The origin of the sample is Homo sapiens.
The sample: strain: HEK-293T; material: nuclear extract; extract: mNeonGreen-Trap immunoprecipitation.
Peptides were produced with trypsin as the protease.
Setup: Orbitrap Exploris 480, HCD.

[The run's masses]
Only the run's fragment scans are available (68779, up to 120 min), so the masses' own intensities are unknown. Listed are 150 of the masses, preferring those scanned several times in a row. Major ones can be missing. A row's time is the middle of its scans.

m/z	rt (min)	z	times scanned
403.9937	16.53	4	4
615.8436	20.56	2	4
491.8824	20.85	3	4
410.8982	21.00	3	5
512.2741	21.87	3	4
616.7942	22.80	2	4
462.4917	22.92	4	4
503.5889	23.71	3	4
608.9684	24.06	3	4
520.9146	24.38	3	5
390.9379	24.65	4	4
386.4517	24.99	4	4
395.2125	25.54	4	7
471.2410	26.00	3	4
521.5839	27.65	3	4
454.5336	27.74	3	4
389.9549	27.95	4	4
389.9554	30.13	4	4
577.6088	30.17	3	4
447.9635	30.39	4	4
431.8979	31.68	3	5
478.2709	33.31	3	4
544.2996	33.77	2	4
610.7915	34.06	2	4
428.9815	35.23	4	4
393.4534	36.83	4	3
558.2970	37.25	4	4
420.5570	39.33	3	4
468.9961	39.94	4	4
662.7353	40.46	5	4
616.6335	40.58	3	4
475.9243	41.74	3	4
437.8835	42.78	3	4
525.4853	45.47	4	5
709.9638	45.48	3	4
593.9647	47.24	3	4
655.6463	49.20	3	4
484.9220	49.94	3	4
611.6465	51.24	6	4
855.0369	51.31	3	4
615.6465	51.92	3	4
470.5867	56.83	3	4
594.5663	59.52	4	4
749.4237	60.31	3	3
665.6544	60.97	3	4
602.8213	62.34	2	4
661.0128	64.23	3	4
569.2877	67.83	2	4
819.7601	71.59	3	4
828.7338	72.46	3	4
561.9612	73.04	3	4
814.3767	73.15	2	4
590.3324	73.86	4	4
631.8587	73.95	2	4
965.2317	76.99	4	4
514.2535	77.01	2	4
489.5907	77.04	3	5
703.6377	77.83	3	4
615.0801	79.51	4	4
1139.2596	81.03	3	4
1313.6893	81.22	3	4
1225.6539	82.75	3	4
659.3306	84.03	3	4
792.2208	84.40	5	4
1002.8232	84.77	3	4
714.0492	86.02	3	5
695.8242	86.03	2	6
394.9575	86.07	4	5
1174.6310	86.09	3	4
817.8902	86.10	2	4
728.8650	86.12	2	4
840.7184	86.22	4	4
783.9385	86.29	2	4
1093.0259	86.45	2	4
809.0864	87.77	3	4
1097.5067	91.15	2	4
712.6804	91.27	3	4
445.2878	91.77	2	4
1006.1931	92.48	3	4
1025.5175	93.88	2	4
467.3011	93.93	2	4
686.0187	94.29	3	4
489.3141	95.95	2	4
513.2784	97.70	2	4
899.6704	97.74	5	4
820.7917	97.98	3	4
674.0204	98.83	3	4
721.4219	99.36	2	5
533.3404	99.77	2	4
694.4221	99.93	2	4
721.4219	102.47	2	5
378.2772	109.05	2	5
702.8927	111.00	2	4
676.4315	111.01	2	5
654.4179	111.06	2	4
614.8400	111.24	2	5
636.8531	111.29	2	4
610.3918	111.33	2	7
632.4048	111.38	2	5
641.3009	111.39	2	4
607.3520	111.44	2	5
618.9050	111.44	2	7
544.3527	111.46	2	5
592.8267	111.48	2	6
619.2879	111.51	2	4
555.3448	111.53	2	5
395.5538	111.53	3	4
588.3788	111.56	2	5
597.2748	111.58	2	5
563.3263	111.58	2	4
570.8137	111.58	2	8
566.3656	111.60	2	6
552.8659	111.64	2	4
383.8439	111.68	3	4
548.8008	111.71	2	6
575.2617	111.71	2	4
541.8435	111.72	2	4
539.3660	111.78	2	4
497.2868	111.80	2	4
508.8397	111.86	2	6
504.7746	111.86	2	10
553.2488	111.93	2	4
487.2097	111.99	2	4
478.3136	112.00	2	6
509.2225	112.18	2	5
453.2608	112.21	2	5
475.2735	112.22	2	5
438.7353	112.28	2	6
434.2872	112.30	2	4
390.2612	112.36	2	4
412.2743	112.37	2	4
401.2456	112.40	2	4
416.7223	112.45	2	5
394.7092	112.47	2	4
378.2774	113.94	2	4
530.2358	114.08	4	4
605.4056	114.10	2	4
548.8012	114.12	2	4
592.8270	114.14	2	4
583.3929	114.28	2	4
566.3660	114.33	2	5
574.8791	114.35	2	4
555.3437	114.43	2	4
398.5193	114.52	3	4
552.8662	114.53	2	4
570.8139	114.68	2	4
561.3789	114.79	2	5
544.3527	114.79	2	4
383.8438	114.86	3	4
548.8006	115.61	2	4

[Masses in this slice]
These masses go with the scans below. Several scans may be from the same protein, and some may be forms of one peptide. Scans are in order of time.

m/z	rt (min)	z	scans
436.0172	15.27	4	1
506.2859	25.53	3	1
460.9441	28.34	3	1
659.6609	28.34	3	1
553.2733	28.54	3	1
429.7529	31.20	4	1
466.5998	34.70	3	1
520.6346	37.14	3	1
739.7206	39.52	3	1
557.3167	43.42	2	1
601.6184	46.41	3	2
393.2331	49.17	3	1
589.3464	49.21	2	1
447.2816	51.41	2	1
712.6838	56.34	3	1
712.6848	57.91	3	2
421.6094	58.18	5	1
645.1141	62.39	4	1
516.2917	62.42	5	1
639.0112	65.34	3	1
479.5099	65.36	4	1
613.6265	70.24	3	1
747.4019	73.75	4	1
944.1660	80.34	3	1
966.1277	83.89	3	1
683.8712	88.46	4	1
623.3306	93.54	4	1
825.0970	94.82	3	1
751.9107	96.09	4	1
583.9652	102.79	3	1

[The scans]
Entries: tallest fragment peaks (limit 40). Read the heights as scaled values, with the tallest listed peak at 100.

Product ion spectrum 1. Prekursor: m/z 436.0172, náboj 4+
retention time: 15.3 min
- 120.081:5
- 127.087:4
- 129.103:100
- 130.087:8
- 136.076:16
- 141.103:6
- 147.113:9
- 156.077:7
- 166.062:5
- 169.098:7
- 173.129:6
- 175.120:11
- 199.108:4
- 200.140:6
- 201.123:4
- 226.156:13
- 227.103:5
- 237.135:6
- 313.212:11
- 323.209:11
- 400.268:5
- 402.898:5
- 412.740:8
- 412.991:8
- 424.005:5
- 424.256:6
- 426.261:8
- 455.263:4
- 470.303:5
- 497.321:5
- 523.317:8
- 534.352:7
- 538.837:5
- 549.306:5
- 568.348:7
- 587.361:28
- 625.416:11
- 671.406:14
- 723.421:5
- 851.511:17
Leading candidate: LSAKPAPPKPEPKPRK (fairly high)
Peak assignments: 129.103 [y1-H2O] | 130.087 [y1-NH3] | 147.113 [y1] | 173.129 [a2] | 201.123 [b2] | 313.212 [y5²⁺] | 323.209 [PPK internal] | 400.268 [y3] | 426.261 [y7²⁺] | 538.837 [y9²⁺] | 549.306 [PPKPE internal] | 568.348 [b6] | 587.361 [y10²⁺] | 625.416 [y5] | 671.406 [b13²⁺] | 851.511 [y7]

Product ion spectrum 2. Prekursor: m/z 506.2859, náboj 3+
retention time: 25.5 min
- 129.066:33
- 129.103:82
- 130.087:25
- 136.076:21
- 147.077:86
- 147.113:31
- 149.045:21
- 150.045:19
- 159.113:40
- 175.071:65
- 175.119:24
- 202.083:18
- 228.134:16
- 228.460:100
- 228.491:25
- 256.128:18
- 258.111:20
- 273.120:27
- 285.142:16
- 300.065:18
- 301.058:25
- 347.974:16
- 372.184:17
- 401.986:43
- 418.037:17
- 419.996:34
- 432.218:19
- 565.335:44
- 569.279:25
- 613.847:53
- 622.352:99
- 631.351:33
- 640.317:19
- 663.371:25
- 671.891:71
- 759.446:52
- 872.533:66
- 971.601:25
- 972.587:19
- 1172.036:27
Leading candidate: SSVNSAVLKDRVNK (high)
Peak assignments: 129.103 [y1-H2O] | 130.087 [y1-NH3] | 147.077 [a2] | 147.113 [y1] | 175.071 [b2] | 202.083 [NS internal] | 256.128 [b3-H2O] | 273.120 [NSA internal] | 565.335 [y10²⁺] | 613.847 [y11-NH3²⁺] | 622.352 [y11²⁺] | 631.351 [y5] | 663.371 [y12-NH3²⁺] | 671.891 [y12²⁺] | 759.446 [y6] | 872.533 [y7] | 971.601 [y8]

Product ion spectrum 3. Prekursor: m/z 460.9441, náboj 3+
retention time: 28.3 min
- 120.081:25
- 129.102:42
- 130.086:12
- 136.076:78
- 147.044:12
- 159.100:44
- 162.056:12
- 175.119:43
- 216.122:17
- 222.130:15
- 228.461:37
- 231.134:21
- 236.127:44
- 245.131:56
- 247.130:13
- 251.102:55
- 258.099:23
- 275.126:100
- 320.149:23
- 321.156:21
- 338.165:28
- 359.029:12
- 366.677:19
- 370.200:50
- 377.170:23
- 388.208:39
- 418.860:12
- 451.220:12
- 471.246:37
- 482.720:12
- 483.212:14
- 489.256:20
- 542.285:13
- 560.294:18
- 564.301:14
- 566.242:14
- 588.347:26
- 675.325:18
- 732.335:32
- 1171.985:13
Leading candidate: RRPNGVITGLAAR (fairly high)
Peak assignments: 159.100 [y3²⁺] | 175.119 [y1] | 564.301 [b5-NH3] | 588.347 [y6]

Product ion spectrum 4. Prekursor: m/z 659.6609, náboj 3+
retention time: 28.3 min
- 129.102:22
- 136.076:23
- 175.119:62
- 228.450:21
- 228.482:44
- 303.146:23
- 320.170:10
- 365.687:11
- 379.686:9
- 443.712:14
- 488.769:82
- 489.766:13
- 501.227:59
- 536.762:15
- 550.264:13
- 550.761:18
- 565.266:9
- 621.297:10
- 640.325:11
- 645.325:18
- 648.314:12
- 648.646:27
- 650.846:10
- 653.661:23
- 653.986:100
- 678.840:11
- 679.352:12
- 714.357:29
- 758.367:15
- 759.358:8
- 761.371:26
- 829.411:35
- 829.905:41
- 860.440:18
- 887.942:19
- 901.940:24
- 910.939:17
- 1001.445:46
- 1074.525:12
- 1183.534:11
Leading candidate: YRTEAHQDVVGRFNER (high)
Peak assignments: 136.076 [imm Y] | 175.119 [y1] | 303.146 [b2-NH3] | 320.170 [b2] | 379.686 [b6²⁺] | 443.712 [b7²⁺] | 488.769 [y8²⁺] | 501.227 [b8²⁺] | 550.264 [b4] | 550.761 [b9²⁺] | 565.266 [y4] | 621.297 [b5] | 653.661 [p-H2O³⁺] | 653.986 [p-NH3³⁺] | 678.840 [y11²⁺] | 714.357 [y12²⁺] | 758.367 [b6] | 761.371 [y6-NH3] | 829.411 [y14²⁺] | 860.440 [y7-NH3] | 901.940 [b15²⁺] | 1001.445 [b8] | 1074.525 [y9-NH3]

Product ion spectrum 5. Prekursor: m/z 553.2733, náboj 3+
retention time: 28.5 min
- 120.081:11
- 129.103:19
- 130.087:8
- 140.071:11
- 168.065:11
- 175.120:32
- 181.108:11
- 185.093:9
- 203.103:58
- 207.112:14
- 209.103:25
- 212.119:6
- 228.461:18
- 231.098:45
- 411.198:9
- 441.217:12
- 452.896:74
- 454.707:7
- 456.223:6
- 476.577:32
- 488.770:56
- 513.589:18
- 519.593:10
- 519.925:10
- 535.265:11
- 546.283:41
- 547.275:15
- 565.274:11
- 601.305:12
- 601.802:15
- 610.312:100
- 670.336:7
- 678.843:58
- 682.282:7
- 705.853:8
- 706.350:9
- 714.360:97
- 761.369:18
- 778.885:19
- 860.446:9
Against scan 4, this peptide measures about 319.16 Da lighter. Shared peaks include that scan's y1, y4, y8²⁺, y11²⁺ and y12²⁺. Moved by the same mass: that scan's b4 to 231.098 (b2 here), b8 to 682.282 (b6 here).
Leading candidate: TEAHQDVVGRFNER (high)
Peak assignments: 120.081 [imm F] | 175.120 [y1] | 181.108 [AH-CO internal] | 203.103 [a2] | 209.103 [AH internal] | 231.098 [b2] | 452.896 [y11³⁺] | 476.577 [y12³⁺] | 488.770 [y8²⁺] | 519.593 [y13³⁺] | 519.925 [y13³⁺ iso1] | 546.283 [y9²⁺] | 547.275 [b10²⁺] | 565.274 [y4] | 601.305 [y10-H2O²⁺] | 601.802 [y10-NH3²⁺] | 610.312 [y10²⁺] | 670.336 [y11-NH3²⁺] | 678.843 [y11²⁺] | 682.282 [b6] | 705.853 [y12-NH3²⁺] | 706.350 [y12-NH3²⁺ iso1] | 714.360 [y12²⁺] | 761.369 [y6-NH3] | 778.885 [y13²⁺] | 860.446 [y7-NH3]

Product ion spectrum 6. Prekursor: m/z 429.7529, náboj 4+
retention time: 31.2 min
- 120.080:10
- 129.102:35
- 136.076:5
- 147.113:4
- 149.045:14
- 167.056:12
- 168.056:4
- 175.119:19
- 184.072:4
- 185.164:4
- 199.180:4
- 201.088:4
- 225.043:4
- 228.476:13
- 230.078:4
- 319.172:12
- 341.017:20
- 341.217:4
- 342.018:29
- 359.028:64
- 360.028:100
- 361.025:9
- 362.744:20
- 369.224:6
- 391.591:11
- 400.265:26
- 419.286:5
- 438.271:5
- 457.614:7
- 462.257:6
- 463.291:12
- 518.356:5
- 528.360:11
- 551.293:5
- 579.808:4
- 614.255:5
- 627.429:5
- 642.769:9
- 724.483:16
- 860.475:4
Leading candidate: NDVTNHVVLPVKPKR (high)
Peak assignments: 175.119 [y1] | 230.078 [b2] | 362.744 [y6²⁺] | 391.591 [y10³⁺] | 400.265 [y3] | 419.286 [y7²⁺] | 463.291 [y12³⁺] | 518.356 [y9²⁺] | 528.360 [y4] | 627.429 [y5] | 724.483 [y6]

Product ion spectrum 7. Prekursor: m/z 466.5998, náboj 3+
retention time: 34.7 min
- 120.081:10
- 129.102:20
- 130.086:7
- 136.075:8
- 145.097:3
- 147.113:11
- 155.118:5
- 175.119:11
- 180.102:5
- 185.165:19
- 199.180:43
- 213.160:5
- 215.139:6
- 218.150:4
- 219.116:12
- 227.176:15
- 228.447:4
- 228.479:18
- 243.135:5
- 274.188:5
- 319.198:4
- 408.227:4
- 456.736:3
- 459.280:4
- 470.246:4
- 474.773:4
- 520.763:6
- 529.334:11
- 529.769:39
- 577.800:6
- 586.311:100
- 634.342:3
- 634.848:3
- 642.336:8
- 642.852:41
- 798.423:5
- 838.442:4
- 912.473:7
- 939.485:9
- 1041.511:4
Leading candidate: ILIENGVAERQR (high)
Peak assignments: 175.119 [y1] | 199.180 [a2] | 215.139 [IE-CO internal] | 227.176 [b2] | 243.135 [IE internal] | 408.227 [y7²⁺] | 456.736 [y8-NH3²⁺] | 459.280 [y3] | 520.763 [y9-H2O²⁺] | 529.769 [y9²⁺] | 577.800 [y10-NH3²⁺] | 586.311 [y10²⁺] | 634.342 [y11-NH3²⁺] | 634.848 [y11-NH3²⁺ iso1] | 642.336 [y5-NH3] | 642.852 [y11²⁺] | 798.423 [y7-NH3] | 912.473 [y8-NH3] | 1041.511 [y9-NH3]

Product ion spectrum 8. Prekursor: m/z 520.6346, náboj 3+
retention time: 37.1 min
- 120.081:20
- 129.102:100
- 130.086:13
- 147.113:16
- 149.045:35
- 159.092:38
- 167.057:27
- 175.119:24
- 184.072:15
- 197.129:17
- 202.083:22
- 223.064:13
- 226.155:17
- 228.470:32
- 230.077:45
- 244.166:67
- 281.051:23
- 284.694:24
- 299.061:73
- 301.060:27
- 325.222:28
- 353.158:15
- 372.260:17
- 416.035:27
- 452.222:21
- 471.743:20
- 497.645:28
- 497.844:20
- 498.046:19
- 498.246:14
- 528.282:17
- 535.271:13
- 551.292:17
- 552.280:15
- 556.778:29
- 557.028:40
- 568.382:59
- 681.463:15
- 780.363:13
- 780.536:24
Relative to scan 6, the neutral mass is about 156.10 Da lighter. Shared peaks include that scan's b2. Shifted by that mass, divided by the ion's charge: that scan's y3 to 244.166 (y2 here), y4 to 372.260 (y3 here), y6 to 568.382 (y5 here), y6²⁺ to 284.694 (y5²⁺ here).
Leading candidate: NDVTNHVVLPVKPK (high)
Peak assignments: 129.102 [y1-H2O] | 130.086 [y1-NH3] | 147.113 [y1] | 202.083 [a2] | 226.155 [y2-H2O] | 230.077 [b2] | 244.166 [y2] | 284.694 [y5²⁺] | 325.222 [PVK internal] | 353.158 [TNH internal] | 372.260 [y3] | 452.222 [VTNH internal] | 568.382 [y5] | 681.463 [y6] | 780.363 [b7] | 780.536 [y7]

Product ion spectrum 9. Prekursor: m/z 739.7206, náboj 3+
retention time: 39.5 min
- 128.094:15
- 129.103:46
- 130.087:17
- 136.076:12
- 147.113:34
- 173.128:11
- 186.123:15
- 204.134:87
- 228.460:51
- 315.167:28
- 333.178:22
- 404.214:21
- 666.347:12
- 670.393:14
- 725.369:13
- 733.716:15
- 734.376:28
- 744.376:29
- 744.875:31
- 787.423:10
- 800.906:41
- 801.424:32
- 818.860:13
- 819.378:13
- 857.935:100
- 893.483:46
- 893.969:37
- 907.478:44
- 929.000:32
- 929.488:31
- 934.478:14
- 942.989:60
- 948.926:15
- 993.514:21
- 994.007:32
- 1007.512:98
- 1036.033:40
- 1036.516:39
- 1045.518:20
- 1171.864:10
Leading candidate: RATVLESEGTRESAINVAEGK (fairly high)
Peak assignments: 129.103 [y1-H2O] | 130.087 [y1-NH3] | 147.113 [y1] | 186.123 [y2-H2O] | 204.134 [y2] | 315.167 [y3-H2O] | 333.178 [y3] | 404.214 [y4] | 666.347 [y13²⁺] | 670.393 [b6] | 733.716 [p-H2O³⁺] | 744.376 [b14²⁺] | 744.875 [b14²⁺ iso1] | 800.906 [b15²⁺] | 857.935 [b16²⁺] | 907.478 [b17²⁺] | 934.478 [b18-NH3²⁺] | 942.989 [b18²⁺] | 1007.512 [b19²⁺] | 1036.033 [b20²⁺]

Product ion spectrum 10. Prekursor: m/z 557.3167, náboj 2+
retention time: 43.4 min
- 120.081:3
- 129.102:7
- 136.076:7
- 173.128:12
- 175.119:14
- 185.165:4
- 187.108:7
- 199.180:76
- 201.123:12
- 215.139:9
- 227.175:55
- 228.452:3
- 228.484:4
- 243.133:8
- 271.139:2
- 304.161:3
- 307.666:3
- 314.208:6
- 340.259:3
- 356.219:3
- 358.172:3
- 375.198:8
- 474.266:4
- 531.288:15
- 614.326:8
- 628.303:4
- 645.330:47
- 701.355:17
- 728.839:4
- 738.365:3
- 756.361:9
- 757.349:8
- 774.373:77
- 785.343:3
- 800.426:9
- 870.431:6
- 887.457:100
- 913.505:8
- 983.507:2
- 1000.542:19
Leading candidate: ILIENGVAER (high)
Peak assignments: 175.119 [y1] | 199.180 [a2] | 215.139 [IE-CO internal] | 227.175 [b2] | 243.133 [IE internal] | 271.139 [NGV internal] | 304.161 [y2] | 340.259 [b3] | 356.219 [LIE internal] | 358.172 [y3-NH3] | 375.198 [y3] | 474.266 [y4] | 531.288 [y5] | 628.303 [y6-NH3] | 645.330 [y6] | 756.361 [y7-H2O] | 757.349 [y7-NH3] | 774.373 [y7] | 870.431 [y8-NH3] | 887.457 [y8] | 983.507 [y9-NH3] | 1000.542 [y9]

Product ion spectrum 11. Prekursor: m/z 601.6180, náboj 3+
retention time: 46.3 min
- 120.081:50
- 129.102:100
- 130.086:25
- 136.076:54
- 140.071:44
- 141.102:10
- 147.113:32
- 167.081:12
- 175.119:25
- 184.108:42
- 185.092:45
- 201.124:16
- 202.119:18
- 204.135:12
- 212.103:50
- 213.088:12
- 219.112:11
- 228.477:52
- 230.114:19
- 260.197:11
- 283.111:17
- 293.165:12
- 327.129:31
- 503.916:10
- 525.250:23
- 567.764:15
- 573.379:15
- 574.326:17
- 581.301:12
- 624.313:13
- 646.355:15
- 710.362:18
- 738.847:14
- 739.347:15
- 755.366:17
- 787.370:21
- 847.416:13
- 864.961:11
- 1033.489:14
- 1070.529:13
Leading candidate: QTPNDLTGEHSCIM[Oxidation]LK (high)
Peak assignments: 129.102 [y1-H2O] | 130.086 [y1-NH3] | 147.113 [y1] | 202.119 [a2] | 212.103 [b2-H2O] | 213.088 [b2-NH3] | 230.114 [b2] | 260.197 [y2] | 327.129 [PND internal] | 525.250 [y14³⁺] | 567.764 [y10²⁺] | 624.313 [y11²⁺] | 710.362 [y6] | 738.847 [y13²⁺] | 739.347 [y13²⁺ iso1] | 787.370 [y14²⁺] | 847.416 [y7] | 1033.489 [y9] | 1070.529 [y10-CH4SO]

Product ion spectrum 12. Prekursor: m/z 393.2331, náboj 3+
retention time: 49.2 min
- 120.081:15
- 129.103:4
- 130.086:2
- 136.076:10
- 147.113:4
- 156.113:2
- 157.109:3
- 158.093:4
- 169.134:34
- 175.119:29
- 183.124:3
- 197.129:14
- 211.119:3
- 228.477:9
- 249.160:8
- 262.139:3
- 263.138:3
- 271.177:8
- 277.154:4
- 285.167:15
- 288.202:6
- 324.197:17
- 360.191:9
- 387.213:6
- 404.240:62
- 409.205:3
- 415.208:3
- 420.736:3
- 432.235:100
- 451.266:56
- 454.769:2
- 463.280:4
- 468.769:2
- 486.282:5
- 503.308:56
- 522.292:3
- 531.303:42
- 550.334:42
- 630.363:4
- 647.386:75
Leading candidate: RAGFVPVYLR (high)
Peak assignments: 120.081 [imm F] | 136.076 [imm Y] | 157.109 [y1-H2O] | 158.093 [y1-NH3] | 169.134 [VP-CO internal] | 175.119 [y1] | 197.129 [VP internal] | 211.119 [b2-NH3] | 249.160 [YL-CO internal] | 263.138 [VY internal] | 271.177 [y2-NH3] | 277.154 [YL internal] | 285.167 [b3] | 288.202 [y2] | 324.197 [y5²⁺] | 360.191 [PVY internal] | 404.240 [a4] | 415.208 [b4-NH3] | 432.235 [b4] | 451.266 [y3] | 503.308 [a5] | 531.303 [b5] | 550.334 [y4] | 630.363 [y5-NH3] | 647.386 [y5]

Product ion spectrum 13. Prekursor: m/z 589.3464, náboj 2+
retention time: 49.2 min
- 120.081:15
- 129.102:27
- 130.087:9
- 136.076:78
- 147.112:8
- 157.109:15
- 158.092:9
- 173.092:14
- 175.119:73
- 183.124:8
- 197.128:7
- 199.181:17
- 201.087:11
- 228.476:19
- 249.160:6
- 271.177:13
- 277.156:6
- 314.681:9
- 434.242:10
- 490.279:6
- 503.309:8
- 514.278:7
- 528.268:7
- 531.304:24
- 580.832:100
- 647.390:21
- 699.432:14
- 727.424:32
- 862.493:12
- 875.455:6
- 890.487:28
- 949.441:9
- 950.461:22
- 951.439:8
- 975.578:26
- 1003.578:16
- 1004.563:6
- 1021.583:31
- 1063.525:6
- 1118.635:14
Same neutral mass as scan 12, at another charge and at about the same time. Shared peaks include that scan's b5, y1 and y5.
Leading candidate: RAGFVPVYLR (high)
Peak assignments: 120.081 [imm F] | 136.076 [imm Y] | 157.109 [y1-H2O] | 158.092 [y1-NH3] | 175.119 [y1] | 197.128 [VP internal] | 249.160 [YL-CO internal] | 271.177 [y2-NH3] | 277.156 [YL internal] | 314.681 [b6²⁺] | 434.242 [y3-NH3] | 503.309 [a5] | 514.278 [b5-NH3] | 531.304 [b5] | 580.832 [p-NH3²⁺] | 647.390 [y5] | 699.432 [a7] | 727.424 [b7] | 862.493 [a8] | 890.487 [b8] | 975.578 [a9] | 1003.578 [b9] | 1004.563 [y9-NH3] | 1021.583 [y9]

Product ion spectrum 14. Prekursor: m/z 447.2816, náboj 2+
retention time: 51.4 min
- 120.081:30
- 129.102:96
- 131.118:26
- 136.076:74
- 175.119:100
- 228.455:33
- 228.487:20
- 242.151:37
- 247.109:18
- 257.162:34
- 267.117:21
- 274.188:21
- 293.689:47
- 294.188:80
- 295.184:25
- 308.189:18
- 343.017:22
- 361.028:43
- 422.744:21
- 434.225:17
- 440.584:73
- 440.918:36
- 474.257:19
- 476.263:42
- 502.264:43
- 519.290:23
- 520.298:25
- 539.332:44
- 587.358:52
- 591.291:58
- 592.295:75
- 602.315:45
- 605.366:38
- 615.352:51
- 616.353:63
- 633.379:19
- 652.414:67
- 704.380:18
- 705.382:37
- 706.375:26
Leading candidate: LQIGPIPR (fairly high)
Peak assignments: 175.119 [y1] | 242.151 [b2] | 539.332 [y5] | 605.366 [b6-NH3] | 652.414 [y6]

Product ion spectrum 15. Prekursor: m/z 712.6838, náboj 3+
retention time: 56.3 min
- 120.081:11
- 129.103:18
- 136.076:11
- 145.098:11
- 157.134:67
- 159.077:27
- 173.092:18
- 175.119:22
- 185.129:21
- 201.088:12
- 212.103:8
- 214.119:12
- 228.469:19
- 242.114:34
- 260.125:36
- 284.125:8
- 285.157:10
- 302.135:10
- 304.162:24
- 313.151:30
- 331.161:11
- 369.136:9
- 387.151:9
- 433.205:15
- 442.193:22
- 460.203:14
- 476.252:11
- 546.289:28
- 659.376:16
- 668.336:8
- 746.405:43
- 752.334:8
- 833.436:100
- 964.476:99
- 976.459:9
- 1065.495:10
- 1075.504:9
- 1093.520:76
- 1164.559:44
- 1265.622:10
Leading candidate: AIEEQMVAAKDVVM[Oxidation]EPTMK (fairly high)
Peak assignments: 129.103 [y1-H2O] | 157.134 [a2] | 185.129 [b2] | 476.252 [y4] | 668.336 [y12²⁺] | 752.334 [y6] | 976.459 [y17²⁺] | 1065.495 [y9]

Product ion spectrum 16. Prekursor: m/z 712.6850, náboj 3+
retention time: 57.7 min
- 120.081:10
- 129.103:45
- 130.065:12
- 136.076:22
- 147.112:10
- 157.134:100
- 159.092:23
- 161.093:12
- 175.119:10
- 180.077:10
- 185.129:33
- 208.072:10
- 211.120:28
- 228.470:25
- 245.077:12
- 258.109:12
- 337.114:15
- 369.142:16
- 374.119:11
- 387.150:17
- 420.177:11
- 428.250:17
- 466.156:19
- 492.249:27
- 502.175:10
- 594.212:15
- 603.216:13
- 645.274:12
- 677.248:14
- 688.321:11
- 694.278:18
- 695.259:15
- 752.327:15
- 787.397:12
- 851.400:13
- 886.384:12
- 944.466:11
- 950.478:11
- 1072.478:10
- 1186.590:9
Leading candidate: AIEEQMVAAKDVVMEPTM[Oxidation]K (fairly high)
Peak assignments: 129.103 [y1-H2O] | 147.112 [y1] | 157.134 [a2] | 185.129 [b2] | 369.142 [EEQ-H2O internal] | 387.150 [EEQ internal] | 428.250 [y4-CH4SO] | 492.249 [y4] | 752.327 [y6] | 851.400 [y7] | 950.478 [y8] | 1186.590 [b11]

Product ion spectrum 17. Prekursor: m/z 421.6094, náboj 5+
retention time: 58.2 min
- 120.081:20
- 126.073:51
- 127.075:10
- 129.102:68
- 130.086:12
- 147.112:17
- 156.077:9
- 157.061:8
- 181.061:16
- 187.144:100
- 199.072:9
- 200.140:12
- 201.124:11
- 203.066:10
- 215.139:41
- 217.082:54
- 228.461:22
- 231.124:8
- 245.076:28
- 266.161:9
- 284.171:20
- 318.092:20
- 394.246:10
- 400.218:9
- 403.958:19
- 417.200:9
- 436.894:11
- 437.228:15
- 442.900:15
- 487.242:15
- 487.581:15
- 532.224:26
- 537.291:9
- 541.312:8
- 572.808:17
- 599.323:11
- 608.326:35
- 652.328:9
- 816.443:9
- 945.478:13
Leading candidate: TLSDDLDEAAKEFQEKHK (high)
Peak assignments: 120.081 [imm F] | 129.102 [y1-H2O] | 130.086 [y1-NH3] | 147.112 [y1] | 187.144 [a2] | 200.140 [AK internal] | 201.124 [LS internal] | 203.066 [SD internal] | 215.139 [b2] | 217.082 [DE-CO internal] | 245.076 [DE internal] | 266.161 [y2-H2O] | 284.171 [y2] | 318.092 [SDD internal] | 400.218 [EAAK internal] | 417.200 [b4] | 487.242 [y12³⁺] | 487.581 [y12³⁺ iso1] | 532.224 [b5] | 537.291 [y8²⁺] | 541.312 [y4] | 572.808 [y9²⁺] | 599.323 [y10-H2O²⁺] | 608.326 [y10²⁺] | 945.478 [y7]

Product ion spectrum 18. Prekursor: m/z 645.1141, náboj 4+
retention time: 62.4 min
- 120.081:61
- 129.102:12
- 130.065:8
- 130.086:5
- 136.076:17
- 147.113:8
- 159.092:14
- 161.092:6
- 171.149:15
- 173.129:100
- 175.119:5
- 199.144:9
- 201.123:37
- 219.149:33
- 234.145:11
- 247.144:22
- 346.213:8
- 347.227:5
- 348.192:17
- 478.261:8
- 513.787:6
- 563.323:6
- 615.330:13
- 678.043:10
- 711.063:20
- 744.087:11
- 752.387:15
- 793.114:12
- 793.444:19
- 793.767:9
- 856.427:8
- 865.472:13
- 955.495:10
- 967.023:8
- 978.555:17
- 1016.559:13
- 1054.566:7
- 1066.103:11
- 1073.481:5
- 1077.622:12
Leading candidate: SLFVVVGDRGKDQVVILHHMLSK (high)
Peak assignments: 120.081 [imm F] | 129.102 [y1-H2O] | 130.086 [y1-NH3] | 147.113 [y1] | 171.149 [VV-CO internal] | 173.129 [a2] | 199.144 [VV internal] | 201.123 [b2] | 219.149 [FV-CO internal] | 234.145 [y2] | 247.144 [FV internal] | 346.213 [FVV internal] | 347.227 [y3] | 348.192 [b3] | 615.330 [y5] | 678.043 [y18³⁺] | 711.063 [y19³⁺] | 744.087 [y20³⁺] | 752.387 [y6] | 793.114 [y21³⁺] | 793.444 [y21³⁺ iso1] | 865.472 [y7] | 967.023 [y17²⁺] | 978.555 [y8] | 1016.559 [y18²⁺] | 1066.103 [y19²⁺] | 1077.622 [y9]

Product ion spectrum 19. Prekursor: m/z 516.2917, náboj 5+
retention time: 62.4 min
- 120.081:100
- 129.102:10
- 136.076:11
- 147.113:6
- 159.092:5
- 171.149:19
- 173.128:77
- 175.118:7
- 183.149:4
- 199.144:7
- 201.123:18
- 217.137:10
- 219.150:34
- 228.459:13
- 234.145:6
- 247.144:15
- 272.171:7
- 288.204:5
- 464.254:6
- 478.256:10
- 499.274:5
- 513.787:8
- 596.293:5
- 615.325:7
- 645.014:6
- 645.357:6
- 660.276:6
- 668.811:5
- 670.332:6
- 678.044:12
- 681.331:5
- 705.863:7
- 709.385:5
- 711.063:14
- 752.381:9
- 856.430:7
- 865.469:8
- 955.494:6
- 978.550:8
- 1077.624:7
Same neutral mass as scan 18, at another charge and at about the same time. The peaks in common include scan 18's y2, y5, y6, y7, y8, y9, y18³⁺ and y19³⁺.
Leading candidate: SLFVVVGDRGKDQVVILHHMLSK (high)
Peak assignments: 120.081 [imm F] | 129.102 [y1-H2O] | 147.113 [y1] | 171.149 [VV-CO internal] | 173.128 [a2] | 199.144 [VV internal] | 201.123 [b2] | 219.150 [FV-CO internal] | 234.145 [y2] | 247.144 [FV internal] | 615.325 [y5] | 645.014 [y17³⁺] | 678.044 [y18³⁺] | 711.063 [y19³⁺] | 752.381 [y6] | 865.469 [y7] | 978.550 [y8] | 1077.624 [y9]

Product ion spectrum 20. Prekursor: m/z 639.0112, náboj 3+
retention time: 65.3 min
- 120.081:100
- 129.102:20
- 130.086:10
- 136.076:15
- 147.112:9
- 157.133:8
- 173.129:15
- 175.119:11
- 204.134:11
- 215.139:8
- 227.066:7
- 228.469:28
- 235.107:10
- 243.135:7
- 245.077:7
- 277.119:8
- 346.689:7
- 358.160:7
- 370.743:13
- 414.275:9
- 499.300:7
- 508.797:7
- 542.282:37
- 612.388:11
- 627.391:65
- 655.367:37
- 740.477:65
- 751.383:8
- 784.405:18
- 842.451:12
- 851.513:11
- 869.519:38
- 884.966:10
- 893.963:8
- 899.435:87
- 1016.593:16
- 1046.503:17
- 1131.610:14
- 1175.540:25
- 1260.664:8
Leading candidate: RQWALEDFEIGRPLGK (high)
Peak assignments: 120.081 [imm F] | 129.102 [y1-H2O] | 130.086 [y1-NH3] | 147.112 [y1] | 204.134 [y2] | 215.139 [LE-CO internal] | 227.066 [ED-H2O internal] | 243.135 [LE internal] | 245.077 [ED internal] | 277.119 [FE internal] | 358.160 [LED internal] | 370.743 [y7²⁺] | 414.275 [y4] | 508.797 [y9²⁺] | 542.282 [b4] | 627.391 [y6] | 655.367 [b5] | 740.477 [y7] | 751.383 [b12²⁺] | 784.405 [b6] | 851.513 [y8-H2O] | 869.519 [y8] | 884.966 [b15²⁺] | 899.435 [b7] | 1016.593 [y9] | 1046.503 [b8] | 1131.610 [y10] | 1175.540 [b9] | 1260.664 [y11]

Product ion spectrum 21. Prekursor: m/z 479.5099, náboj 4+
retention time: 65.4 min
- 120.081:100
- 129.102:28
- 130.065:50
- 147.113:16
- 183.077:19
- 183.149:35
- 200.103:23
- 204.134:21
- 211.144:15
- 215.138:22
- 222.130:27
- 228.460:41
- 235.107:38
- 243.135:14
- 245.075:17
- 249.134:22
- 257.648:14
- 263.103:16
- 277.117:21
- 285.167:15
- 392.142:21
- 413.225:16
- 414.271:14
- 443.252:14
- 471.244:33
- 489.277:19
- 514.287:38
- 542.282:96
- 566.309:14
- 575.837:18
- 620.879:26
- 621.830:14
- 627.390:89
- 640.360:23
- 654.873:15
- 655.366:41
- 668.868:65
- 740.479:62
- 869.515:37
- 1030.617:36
The same neutral mass as scan 20, in a different charge state and at about the same time. The peaks in common include that scan's b4, b5, y1, y2, y4, y6, y7 and y8.
Leading candidate: RQWALEDFEIGRPLGK (high)
Peak assignments: 120.081 [imm F] | 129.102 [y1-H2O] | 147.113 [y1] | 183.149 [PL-CO internal] | 204.134 [y2] | 211.144 [PL internal] | 215.138 [LE-CO internal] | 235.107 [DF-CO internal] | 243.135 [LE internal] | 245.075 [ED internal] | 263.103 [DF internal] | 277.117 [FE internal] | 285.167 [b2] | 392.142 [EDF internal] | 414.271 [y4] | 443.252 [a3] | 471.244 [b3] | 514.287 [a4] | 542.282 [b4] | 566.309 [y10²⁺] | 621.830 [y11-H2O²⁺] | 627.390 [y6] | 655.366 [b5] | 740.479 [y7] | 869.515 [y8]

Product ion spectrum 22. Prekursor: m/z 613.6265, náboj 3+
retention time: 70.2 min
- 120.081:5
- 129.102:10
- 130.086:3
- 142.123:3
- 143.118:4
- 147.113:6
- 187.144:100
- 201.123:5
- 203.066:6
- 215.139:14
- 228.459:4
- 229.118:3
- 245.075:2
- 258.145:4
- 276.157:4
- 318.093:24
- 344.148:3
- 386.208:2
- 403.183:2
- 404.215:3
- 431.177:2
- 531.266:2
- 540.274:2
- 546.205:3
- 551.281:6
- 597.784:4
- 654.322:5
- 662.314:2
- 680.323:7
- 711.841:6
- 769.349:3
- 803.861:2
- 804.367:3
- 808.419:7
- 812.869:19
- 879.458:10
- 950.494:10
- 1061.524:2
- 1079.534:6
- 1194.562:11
Against scan 17, this peptide measures about 265.15 Da lighter. The peaks in common include scan 17's b2 and y1. Shifted by that mass: that scan's y4 to 276.157 (y2 here), y7 to 680.323 (y5 here).
Leading candidate: TLSDDLDEAAKEFQEK (high)
Peak assignments: 120.081 [imm F] | 129.102 [y1-H2O] | 130.086 [y1-NH3] | 147.113 [y1] | 187.144 [a2] | 201.123 [LS internal] | 203.066 [SD internal] | 215.139 [b2] | 229.118 [DL internal] | 245.075 [DE internal] | 258.145 [y2-H2O] | 276.157 [y2] | 318.093 [SDD internal] | 344.148 [DDL internal] | 386.208 [y3-H2O] | 404.215 [y3] | 431.177 [LSDD internal] | 531.266 [y9-H2O²⁺] | 540.274 [y9²⁺] | 551.281 [y4] | 597.784 [y10²⁺] | 654.322 [y11²⁺] | 662.314 [y5-H2O] | 680.323 [y5] | 711.841 [y12²⁺] | 769.349 [y13²⁺] | 803.861 [y14-H2O²⁺] | 804.367 [y14-H2O²⁺ iso1] | 808.419 [y6] | 812.869 [y14²⁺] | 879.458 [y7] | 950.494 [y8] | 1061.524 [y9-H2O] | 1079.534 [y9] | 1194.562 [y10]

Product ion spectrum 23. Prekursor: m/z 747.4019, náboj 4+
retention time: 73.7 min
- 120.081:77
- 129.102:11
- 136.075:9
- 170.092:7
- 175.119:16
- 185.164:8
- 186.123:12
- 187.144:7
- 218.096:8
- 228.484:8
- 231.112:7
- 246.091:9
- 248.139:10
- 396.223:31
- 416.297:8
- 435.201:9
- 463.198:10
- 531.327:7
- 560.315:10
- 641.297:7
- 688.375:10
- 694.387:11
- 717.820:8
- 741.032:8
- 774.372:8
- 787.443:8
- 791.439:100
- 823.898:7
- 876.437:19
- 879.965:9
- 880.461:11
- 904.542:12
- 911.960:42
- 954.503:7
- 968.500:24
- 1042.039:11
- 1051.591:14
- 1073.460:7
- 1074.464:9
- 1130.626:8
Leading candidate: NMGKPAQPALSREELEALFLPYDLKR (fairly high)
Peak assignments: 120.081 [imm F] | 136.075 [imm Y] | 175.119 [y1] | 186.123 [GK internal] | 218.096 [a2] | 246.091 [b2] | 396.223 [y6²⁺] | 416.297 [y3] | 531.327 [y4] | 694.387 [y5] | 791.439 [y6] | 876.437 [b16²⁺] | 911.960 [b17²⁺] | 968.500 [b18²⁺] | 1042.039 [b19²⁺] | 1051.591 [y8] | 1130.626 [y19²⁺]

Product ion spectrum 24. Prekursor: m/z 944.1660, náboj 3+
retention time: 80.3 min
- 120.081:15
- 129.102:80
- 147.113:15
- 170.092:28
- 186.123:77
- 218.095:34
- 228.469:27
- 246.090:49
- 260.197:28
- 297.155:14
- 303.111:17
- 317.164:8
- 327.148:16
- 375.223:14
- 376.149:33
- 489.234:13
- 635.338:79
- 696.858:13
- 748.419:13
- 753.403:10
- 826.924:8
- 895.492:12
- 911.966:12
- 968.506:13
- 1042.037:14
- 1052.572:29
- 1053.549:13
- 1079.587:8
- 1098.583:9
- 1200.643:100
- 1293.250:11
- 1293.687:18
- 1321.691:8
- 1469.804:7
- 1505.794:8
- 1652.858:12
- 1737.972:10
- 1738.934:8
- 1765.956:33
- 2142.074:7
Against scan 23, the neutral mass is about 156.10 Da lighter. Shared peaks include that scan's b2, b17²⁺, b18²⁺ and b19²⁺. Shifted by that mass, divided by the ion's charge: that scan's y3 to 260.197 (y2 here), y4 to 375.223 (y3 here), y6 to 635.338 (y5 here), y8 to 895.492 (y7 here), y19²⁺ to 1052.572 (y18²⁺ here).
Leading candidate: NMGKPAQPALSREELEALFLPYDLK (fairly high)
Peak assignments: 120.081 [imm F] | 129.102 [y1-H2O] | 147.113 [y1] | 186.123 [GK internal] | 218.095 [a2] | 246.090 [b2] | 260.197 [y2] | 297.155 [PAQ internal] | 303.111 [b3] | 317.164 [MGK internal] | 375.223 [y3] | 376.149 [PYD internal] | 489.234 [LPYD internal] | 635.338 [y5] | 748.419 [y6] | 895.492 [y7] | 911.966 [b17²⁺] | 968.506 [b18²⁺] | 1042.037 [b19²⁺] | 1052.572 [y18²⁺] | 1098.583 [b20²⁺] | 1200.643 [y21²⁺]

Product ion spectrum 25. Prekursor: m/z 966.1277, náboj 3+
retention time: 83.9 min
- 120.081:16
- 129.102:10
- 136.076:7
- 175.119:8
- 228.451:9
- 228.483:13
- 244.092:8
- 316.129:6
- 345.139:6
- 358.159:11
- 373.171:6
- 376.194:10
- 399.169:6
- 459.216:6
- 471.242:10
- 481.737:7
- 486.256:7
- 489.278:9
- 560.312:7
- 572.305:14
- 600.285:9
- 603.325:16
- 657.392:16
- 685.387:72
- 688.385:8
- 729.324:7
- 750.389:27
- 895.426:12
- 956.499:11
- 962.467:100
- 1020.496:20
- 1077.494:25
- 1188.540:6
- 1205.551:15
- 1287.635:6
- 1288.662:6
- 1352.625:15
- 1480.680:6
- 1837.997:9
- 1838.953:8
Leading candidate: KASGDLIPW[Dioxidation]TVSEQFQDPDFGGLSGGR (medium)
Peak assignments: 120.081 [imm F] | 175.119 [y1] | 244.092 [QD internal] | 316.129 [PW[Dioxidation] internal] | 345.139 [SEQ internal] | 373.171 [SGDL internal] | 376.194 [y4] | 459.216 [b5] | 481.737 [y10²⁺] | 489.278 [y5] | 572.305 [b6] | 603.325 [y7] | 657.392 [a7] | 685.387 [b7] | 750.389 [y8] | 962.467 [y10] | 1077.494 [y11] | 1188.540 [y12-NH3] | 1205.551 [y12] | 1352.625 [y13] | 1480.680 [y14]

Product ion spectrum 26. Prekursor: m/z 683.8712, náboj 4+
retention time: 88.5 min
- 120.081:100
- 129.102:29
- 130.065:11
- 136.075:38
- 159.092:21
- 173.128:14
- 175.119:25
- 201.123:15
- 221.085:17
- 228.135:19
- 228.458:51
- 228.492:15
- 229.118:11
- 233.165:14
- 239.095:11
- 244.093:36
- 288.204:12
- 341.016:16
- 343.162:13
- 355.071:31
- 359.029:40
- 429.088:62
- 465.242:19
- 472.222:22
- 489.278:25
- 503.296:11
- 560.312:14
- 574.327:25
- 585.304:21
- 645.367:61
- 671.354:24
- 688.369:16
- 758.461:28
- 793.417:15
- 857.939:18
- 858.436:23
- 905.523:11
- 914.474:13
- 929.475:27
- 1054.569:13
Leading candidate: IKN[Deamidated]GTLNIKQDDPFELFIAATNIR (medium); IKNGTLN[Deamidated]IKQDDPFELFIAATNIR (very low)
Peak assignments under the best match: 120.081 [imm F] | 175.119 [y1] | 288.204 [y2] | 503.296 [y4] | 574.327 [y5] | 645.367 [y6] | 671.354 [b12²⁺] | 758.461 [y7] | 793.417 [b14²⁺] | 857.939 [b15²⁺] | 858.436 [b15²⁺ iso1] | 905.523 [y8] | 914.474 [b16²⁺]

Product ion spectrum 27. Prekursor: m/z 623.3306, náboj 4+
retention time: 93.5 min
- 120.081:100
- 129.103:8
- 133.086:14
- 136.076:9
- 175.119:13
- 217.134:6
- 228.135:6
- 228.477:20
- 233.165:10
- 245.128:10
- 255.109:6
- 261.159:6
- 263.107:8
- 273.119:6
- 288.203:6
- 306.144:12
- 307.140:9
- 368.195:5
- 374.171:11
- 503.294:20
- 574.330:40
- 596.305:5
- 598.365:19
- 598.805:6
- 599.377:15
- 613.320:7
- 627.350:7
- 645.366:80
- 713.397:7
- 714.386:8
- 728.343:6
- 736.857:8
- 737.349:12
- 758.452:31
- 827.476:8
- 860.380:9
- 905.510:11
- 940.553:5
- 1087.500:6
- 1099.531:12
Leading candidate: NGTLNIKQDDPFELFIAATNIR (high)
Peak assignments: 120.081 [imm F] | 175.119 [y1] | 228.135 [LN internal] | 233.165 [LF-CO internal] | 245.128 [a3] | 255.109 [b3-H2O] | 261.159 [LF internal] | 273.119 [b3] | 288.203 [y2] | 368.195 [b4-H2O] | 374.171 [PFE internal] | 503.294 [y4] | 574.330 [y5] | 596.305 [b6-NH3] | 598.805 [b11²⁺] | 627.350 [y6-H2O] | 645.366 [y6] | 728.343 [b13-NH3²⁺] | 736.857 [b13²⁺] | 758.452 [y7] | 905.510 [y8] | 1099.531 [b10]

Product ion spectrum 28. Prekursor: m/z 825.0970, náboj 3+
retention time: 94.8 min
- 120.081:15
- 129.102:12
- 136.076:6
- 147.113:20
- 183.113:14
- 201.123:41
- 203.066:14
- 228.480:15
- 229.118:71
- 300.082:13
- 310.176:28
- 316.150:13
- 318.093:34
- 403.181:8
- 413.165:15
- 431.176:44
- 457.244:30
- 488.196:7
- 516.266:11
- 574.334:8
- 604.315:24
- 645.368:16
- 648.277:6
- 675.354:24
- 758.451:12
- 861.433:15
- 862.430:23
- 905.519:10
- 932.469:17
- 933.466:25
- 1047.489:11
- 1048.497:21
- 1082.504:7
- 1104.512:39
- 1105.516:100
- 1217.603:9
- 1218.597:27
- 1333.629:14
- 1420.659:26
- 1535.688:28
Leading candidate: N[Ammonia-loss]GTLNIKQDDPFELFIAATNIR (very low); NGTLN[Ammonia-loss]IKQDDPFELFIAATNIR (very low); NGTLNIKQ[Ammonia-loss]DDPFELFIAATNIR (very low)
Peak assignments under the best match: 120.081 [imm F] | 574.334 [y5] | 645.368 [y6] | 758.451 [y7] | 905.519 [y8] | 1082.504 [b10]

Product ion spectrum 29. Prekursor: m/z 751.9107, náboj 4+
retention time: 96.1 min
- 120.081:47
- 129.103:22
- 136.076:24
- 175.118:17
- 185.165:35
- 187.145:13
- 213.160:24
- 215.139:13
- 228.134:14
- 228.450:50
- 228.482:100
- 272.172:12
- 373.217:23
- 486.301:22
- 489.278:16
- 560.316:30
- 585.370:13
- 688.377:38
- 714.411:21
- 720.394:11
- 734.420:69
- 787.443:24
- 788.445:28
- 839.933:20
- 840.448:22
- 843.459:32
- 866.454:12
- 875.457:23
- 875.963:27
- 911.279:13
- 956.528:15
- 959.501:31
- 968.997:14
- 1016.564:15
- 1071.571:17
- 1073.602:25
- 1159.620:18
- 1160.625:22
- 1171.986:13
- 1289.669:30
Leading candidate: KVLETPQEIHTVSSEAVSLLEEVITPR (fairly high)
Peak assignments: 175.118 [y1] | 272.172 [y2] | 373.217 [y3] | 486.301 [y4] | 585.370 [y5] | 688.377 [b12²⁺] | 714.411 [y6] | 839.933 [b15²⁺] | 840.448 [b23³⁺] | 843.459 [y7] | 866.454 [b16-H2O²⁺] | 875.457 [b16²⁺] | 875.963 [b16²⁺ iso1] | 956.528 [y8] | 959.501 [y26³⁺] | 1160.625 [y21-NH3²⁺]

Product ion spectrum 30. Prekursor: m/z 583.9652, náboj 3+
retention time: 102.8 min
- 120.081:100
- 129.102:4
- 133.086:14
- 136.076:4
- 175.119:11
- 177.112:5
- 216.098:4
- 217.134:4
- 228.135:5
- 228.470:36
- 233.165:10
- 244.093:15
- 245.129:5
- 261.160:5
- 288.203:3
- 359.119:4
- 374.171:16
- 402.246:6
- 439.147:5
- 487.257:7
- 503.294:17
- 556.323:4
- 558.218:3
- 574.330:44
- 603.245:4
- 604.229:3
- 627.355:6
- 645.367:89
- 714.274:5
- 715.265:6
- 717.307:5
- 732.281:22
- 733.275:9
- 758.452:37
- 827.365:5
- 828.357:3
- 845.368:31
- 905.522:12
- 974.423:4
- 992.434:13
Against scan 27, this peptide measures about 740.42 Da lighter. Shared peaks include scan 27's y1, y2, y4, y5, y6, y7 and y8. Shifted by that mass: scan 27's b10 to 359.119 (b3 here).
Leading candidate: QDDPFELFIAATNIR (high)
Peak assignments: 120.081 [imm F] | 175.119 [y1] | 216.098 [a2] | 217.134 [PF-CO internal] | 228.135 [NI internal] | 233.165 [LF-CO internal] | 244.093 [b2] | 245.129 [PF internal] | 261.160 [LF internal] | 288.203 [y2] | 359.119 [b3] | 374.171 [PFE internal] | 402.246 [y3] | 439.147 [b4-NH3] | 487.257 [PFEL internal] | 503.294 [y4] | 556.323 [y5-H2O] | 574.330 [y5] | 603.245 [b5] | 627.355 [y6-H2O] | 645.367 [y6] | 714.274 [b6-H2O] | 732.281 [b6] | 758.452 [y7] | 827.365 [b7-H2O] | 845.368 [b7] | 905.522 [y8] | 974.423 [b8-H2O] | 992.434 [b8]

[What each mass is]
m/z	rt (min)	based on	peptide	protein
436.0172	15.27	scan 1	LSAKPAPPKPEPKPRK	HMGN3
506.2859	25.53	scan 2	SSVNSAVLKDRVNK	CKAP2L
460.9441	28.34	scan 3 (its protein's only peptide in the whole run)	RRPNGVITGLAAR	FYTTD1 (rests on one peptide)
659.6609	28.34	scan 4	YRTEAHQDVVGRFNER	NAT10
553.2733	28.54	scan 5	TEAHQDVVGRFNER	NAT10
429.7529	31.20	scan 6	NDVTNHVVLPVKPKR	CKAP2L
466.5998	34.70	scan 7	ILIENGVAERQR	NAT10
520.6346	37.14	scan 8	NDVTNHVVLPVKPK	CKAP2L
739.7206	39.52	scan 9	RATVLESEGTRESAINVAEGK	STOML2
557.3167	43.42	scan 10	ILIENGVAER	NAT10
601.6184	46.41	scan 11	QTPNDLTGEHSCIM[Oxidation]LK	NAT10
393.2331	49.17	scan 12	RAGFVPVYLR	NAT10
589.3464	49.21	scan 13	RAGFVPVYLR	NAT10
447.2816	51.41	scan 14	LQIGPIPR	CKAP2L
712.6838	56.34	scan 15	AIEEQMVAAKDVVM[Oxidation]EPTMK	NAT10
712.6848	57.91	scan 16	AIEEQMVAAKDVVMEPTM[Oxidation]K	NAT10
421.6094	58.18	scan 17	TLSDDLDEAAKEFQEKHK	NAT10
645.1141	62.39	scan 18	SLFVVVGDRGKDQVVILHHMLSK	NAT10
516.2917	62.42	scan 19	SLFVVVGDRGKDQVVILHHMLSK	NAT10
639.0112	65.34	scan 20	RQWALEDFEIGRPLGK	AURKA
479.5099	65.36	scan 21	RQWALEDFEIGRPLGK	AURKA
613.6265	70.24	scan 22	TLSDDLDEAAKEFQEK	NAT10
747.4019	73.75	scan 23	NMGKPAQPALSREELEALFLPYDLKR	NAT10
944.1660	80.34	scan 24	NMGKPAQPALSREELEALFLPYDLK	NAT10
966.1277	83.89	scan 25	KASGDLIPW[Dioxidation]TVSEQFQDPDFGGLSGGR (uncertain)	NAT10, if the peptide is right
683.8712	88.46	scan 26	IKN[Deamidated]GTLNIKQDDPFELFIAATNIR (uncertain)	NAT10, if the peptide is right
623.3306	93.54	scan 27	NGTLNIKQDDPFELFIAATNIR	NAT10
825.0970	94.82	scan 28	N[Ammonia-loss]GTLNIKQDDPFELFIAATNIR (only a guess)	NAT10, if the peptide is right
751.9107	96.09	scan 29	KVLETPQEIHTVSSEAVSLLEEVITPR	NAT10
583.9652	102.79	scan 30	QDDPFELFIAATNIR	NAT10

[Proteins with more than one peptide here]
- Scans 2, 6, 8 and 14: 4 peptides of Cytoskeleton-associated protein 2-like (CKAP2L, Q8IYA6). These scans cover residues 58-72, 230-243 and 664-671 of its 745 residues.
- Scans 4, 5, 7, 10, 11, 12, 13, 15, 16, 17, 18, 19, 22, 23, 24, 27, 29 and 30: 15 peptides of RNA cytidine acetyltransferase (NAT10, Q9H0A0). These scans cover residues 12-46, 82-103, 171-186, 662-688, 725-750, 799-824 and 913-949 of its 1025 residues. Scans 25, 26 and 28 may belong here too.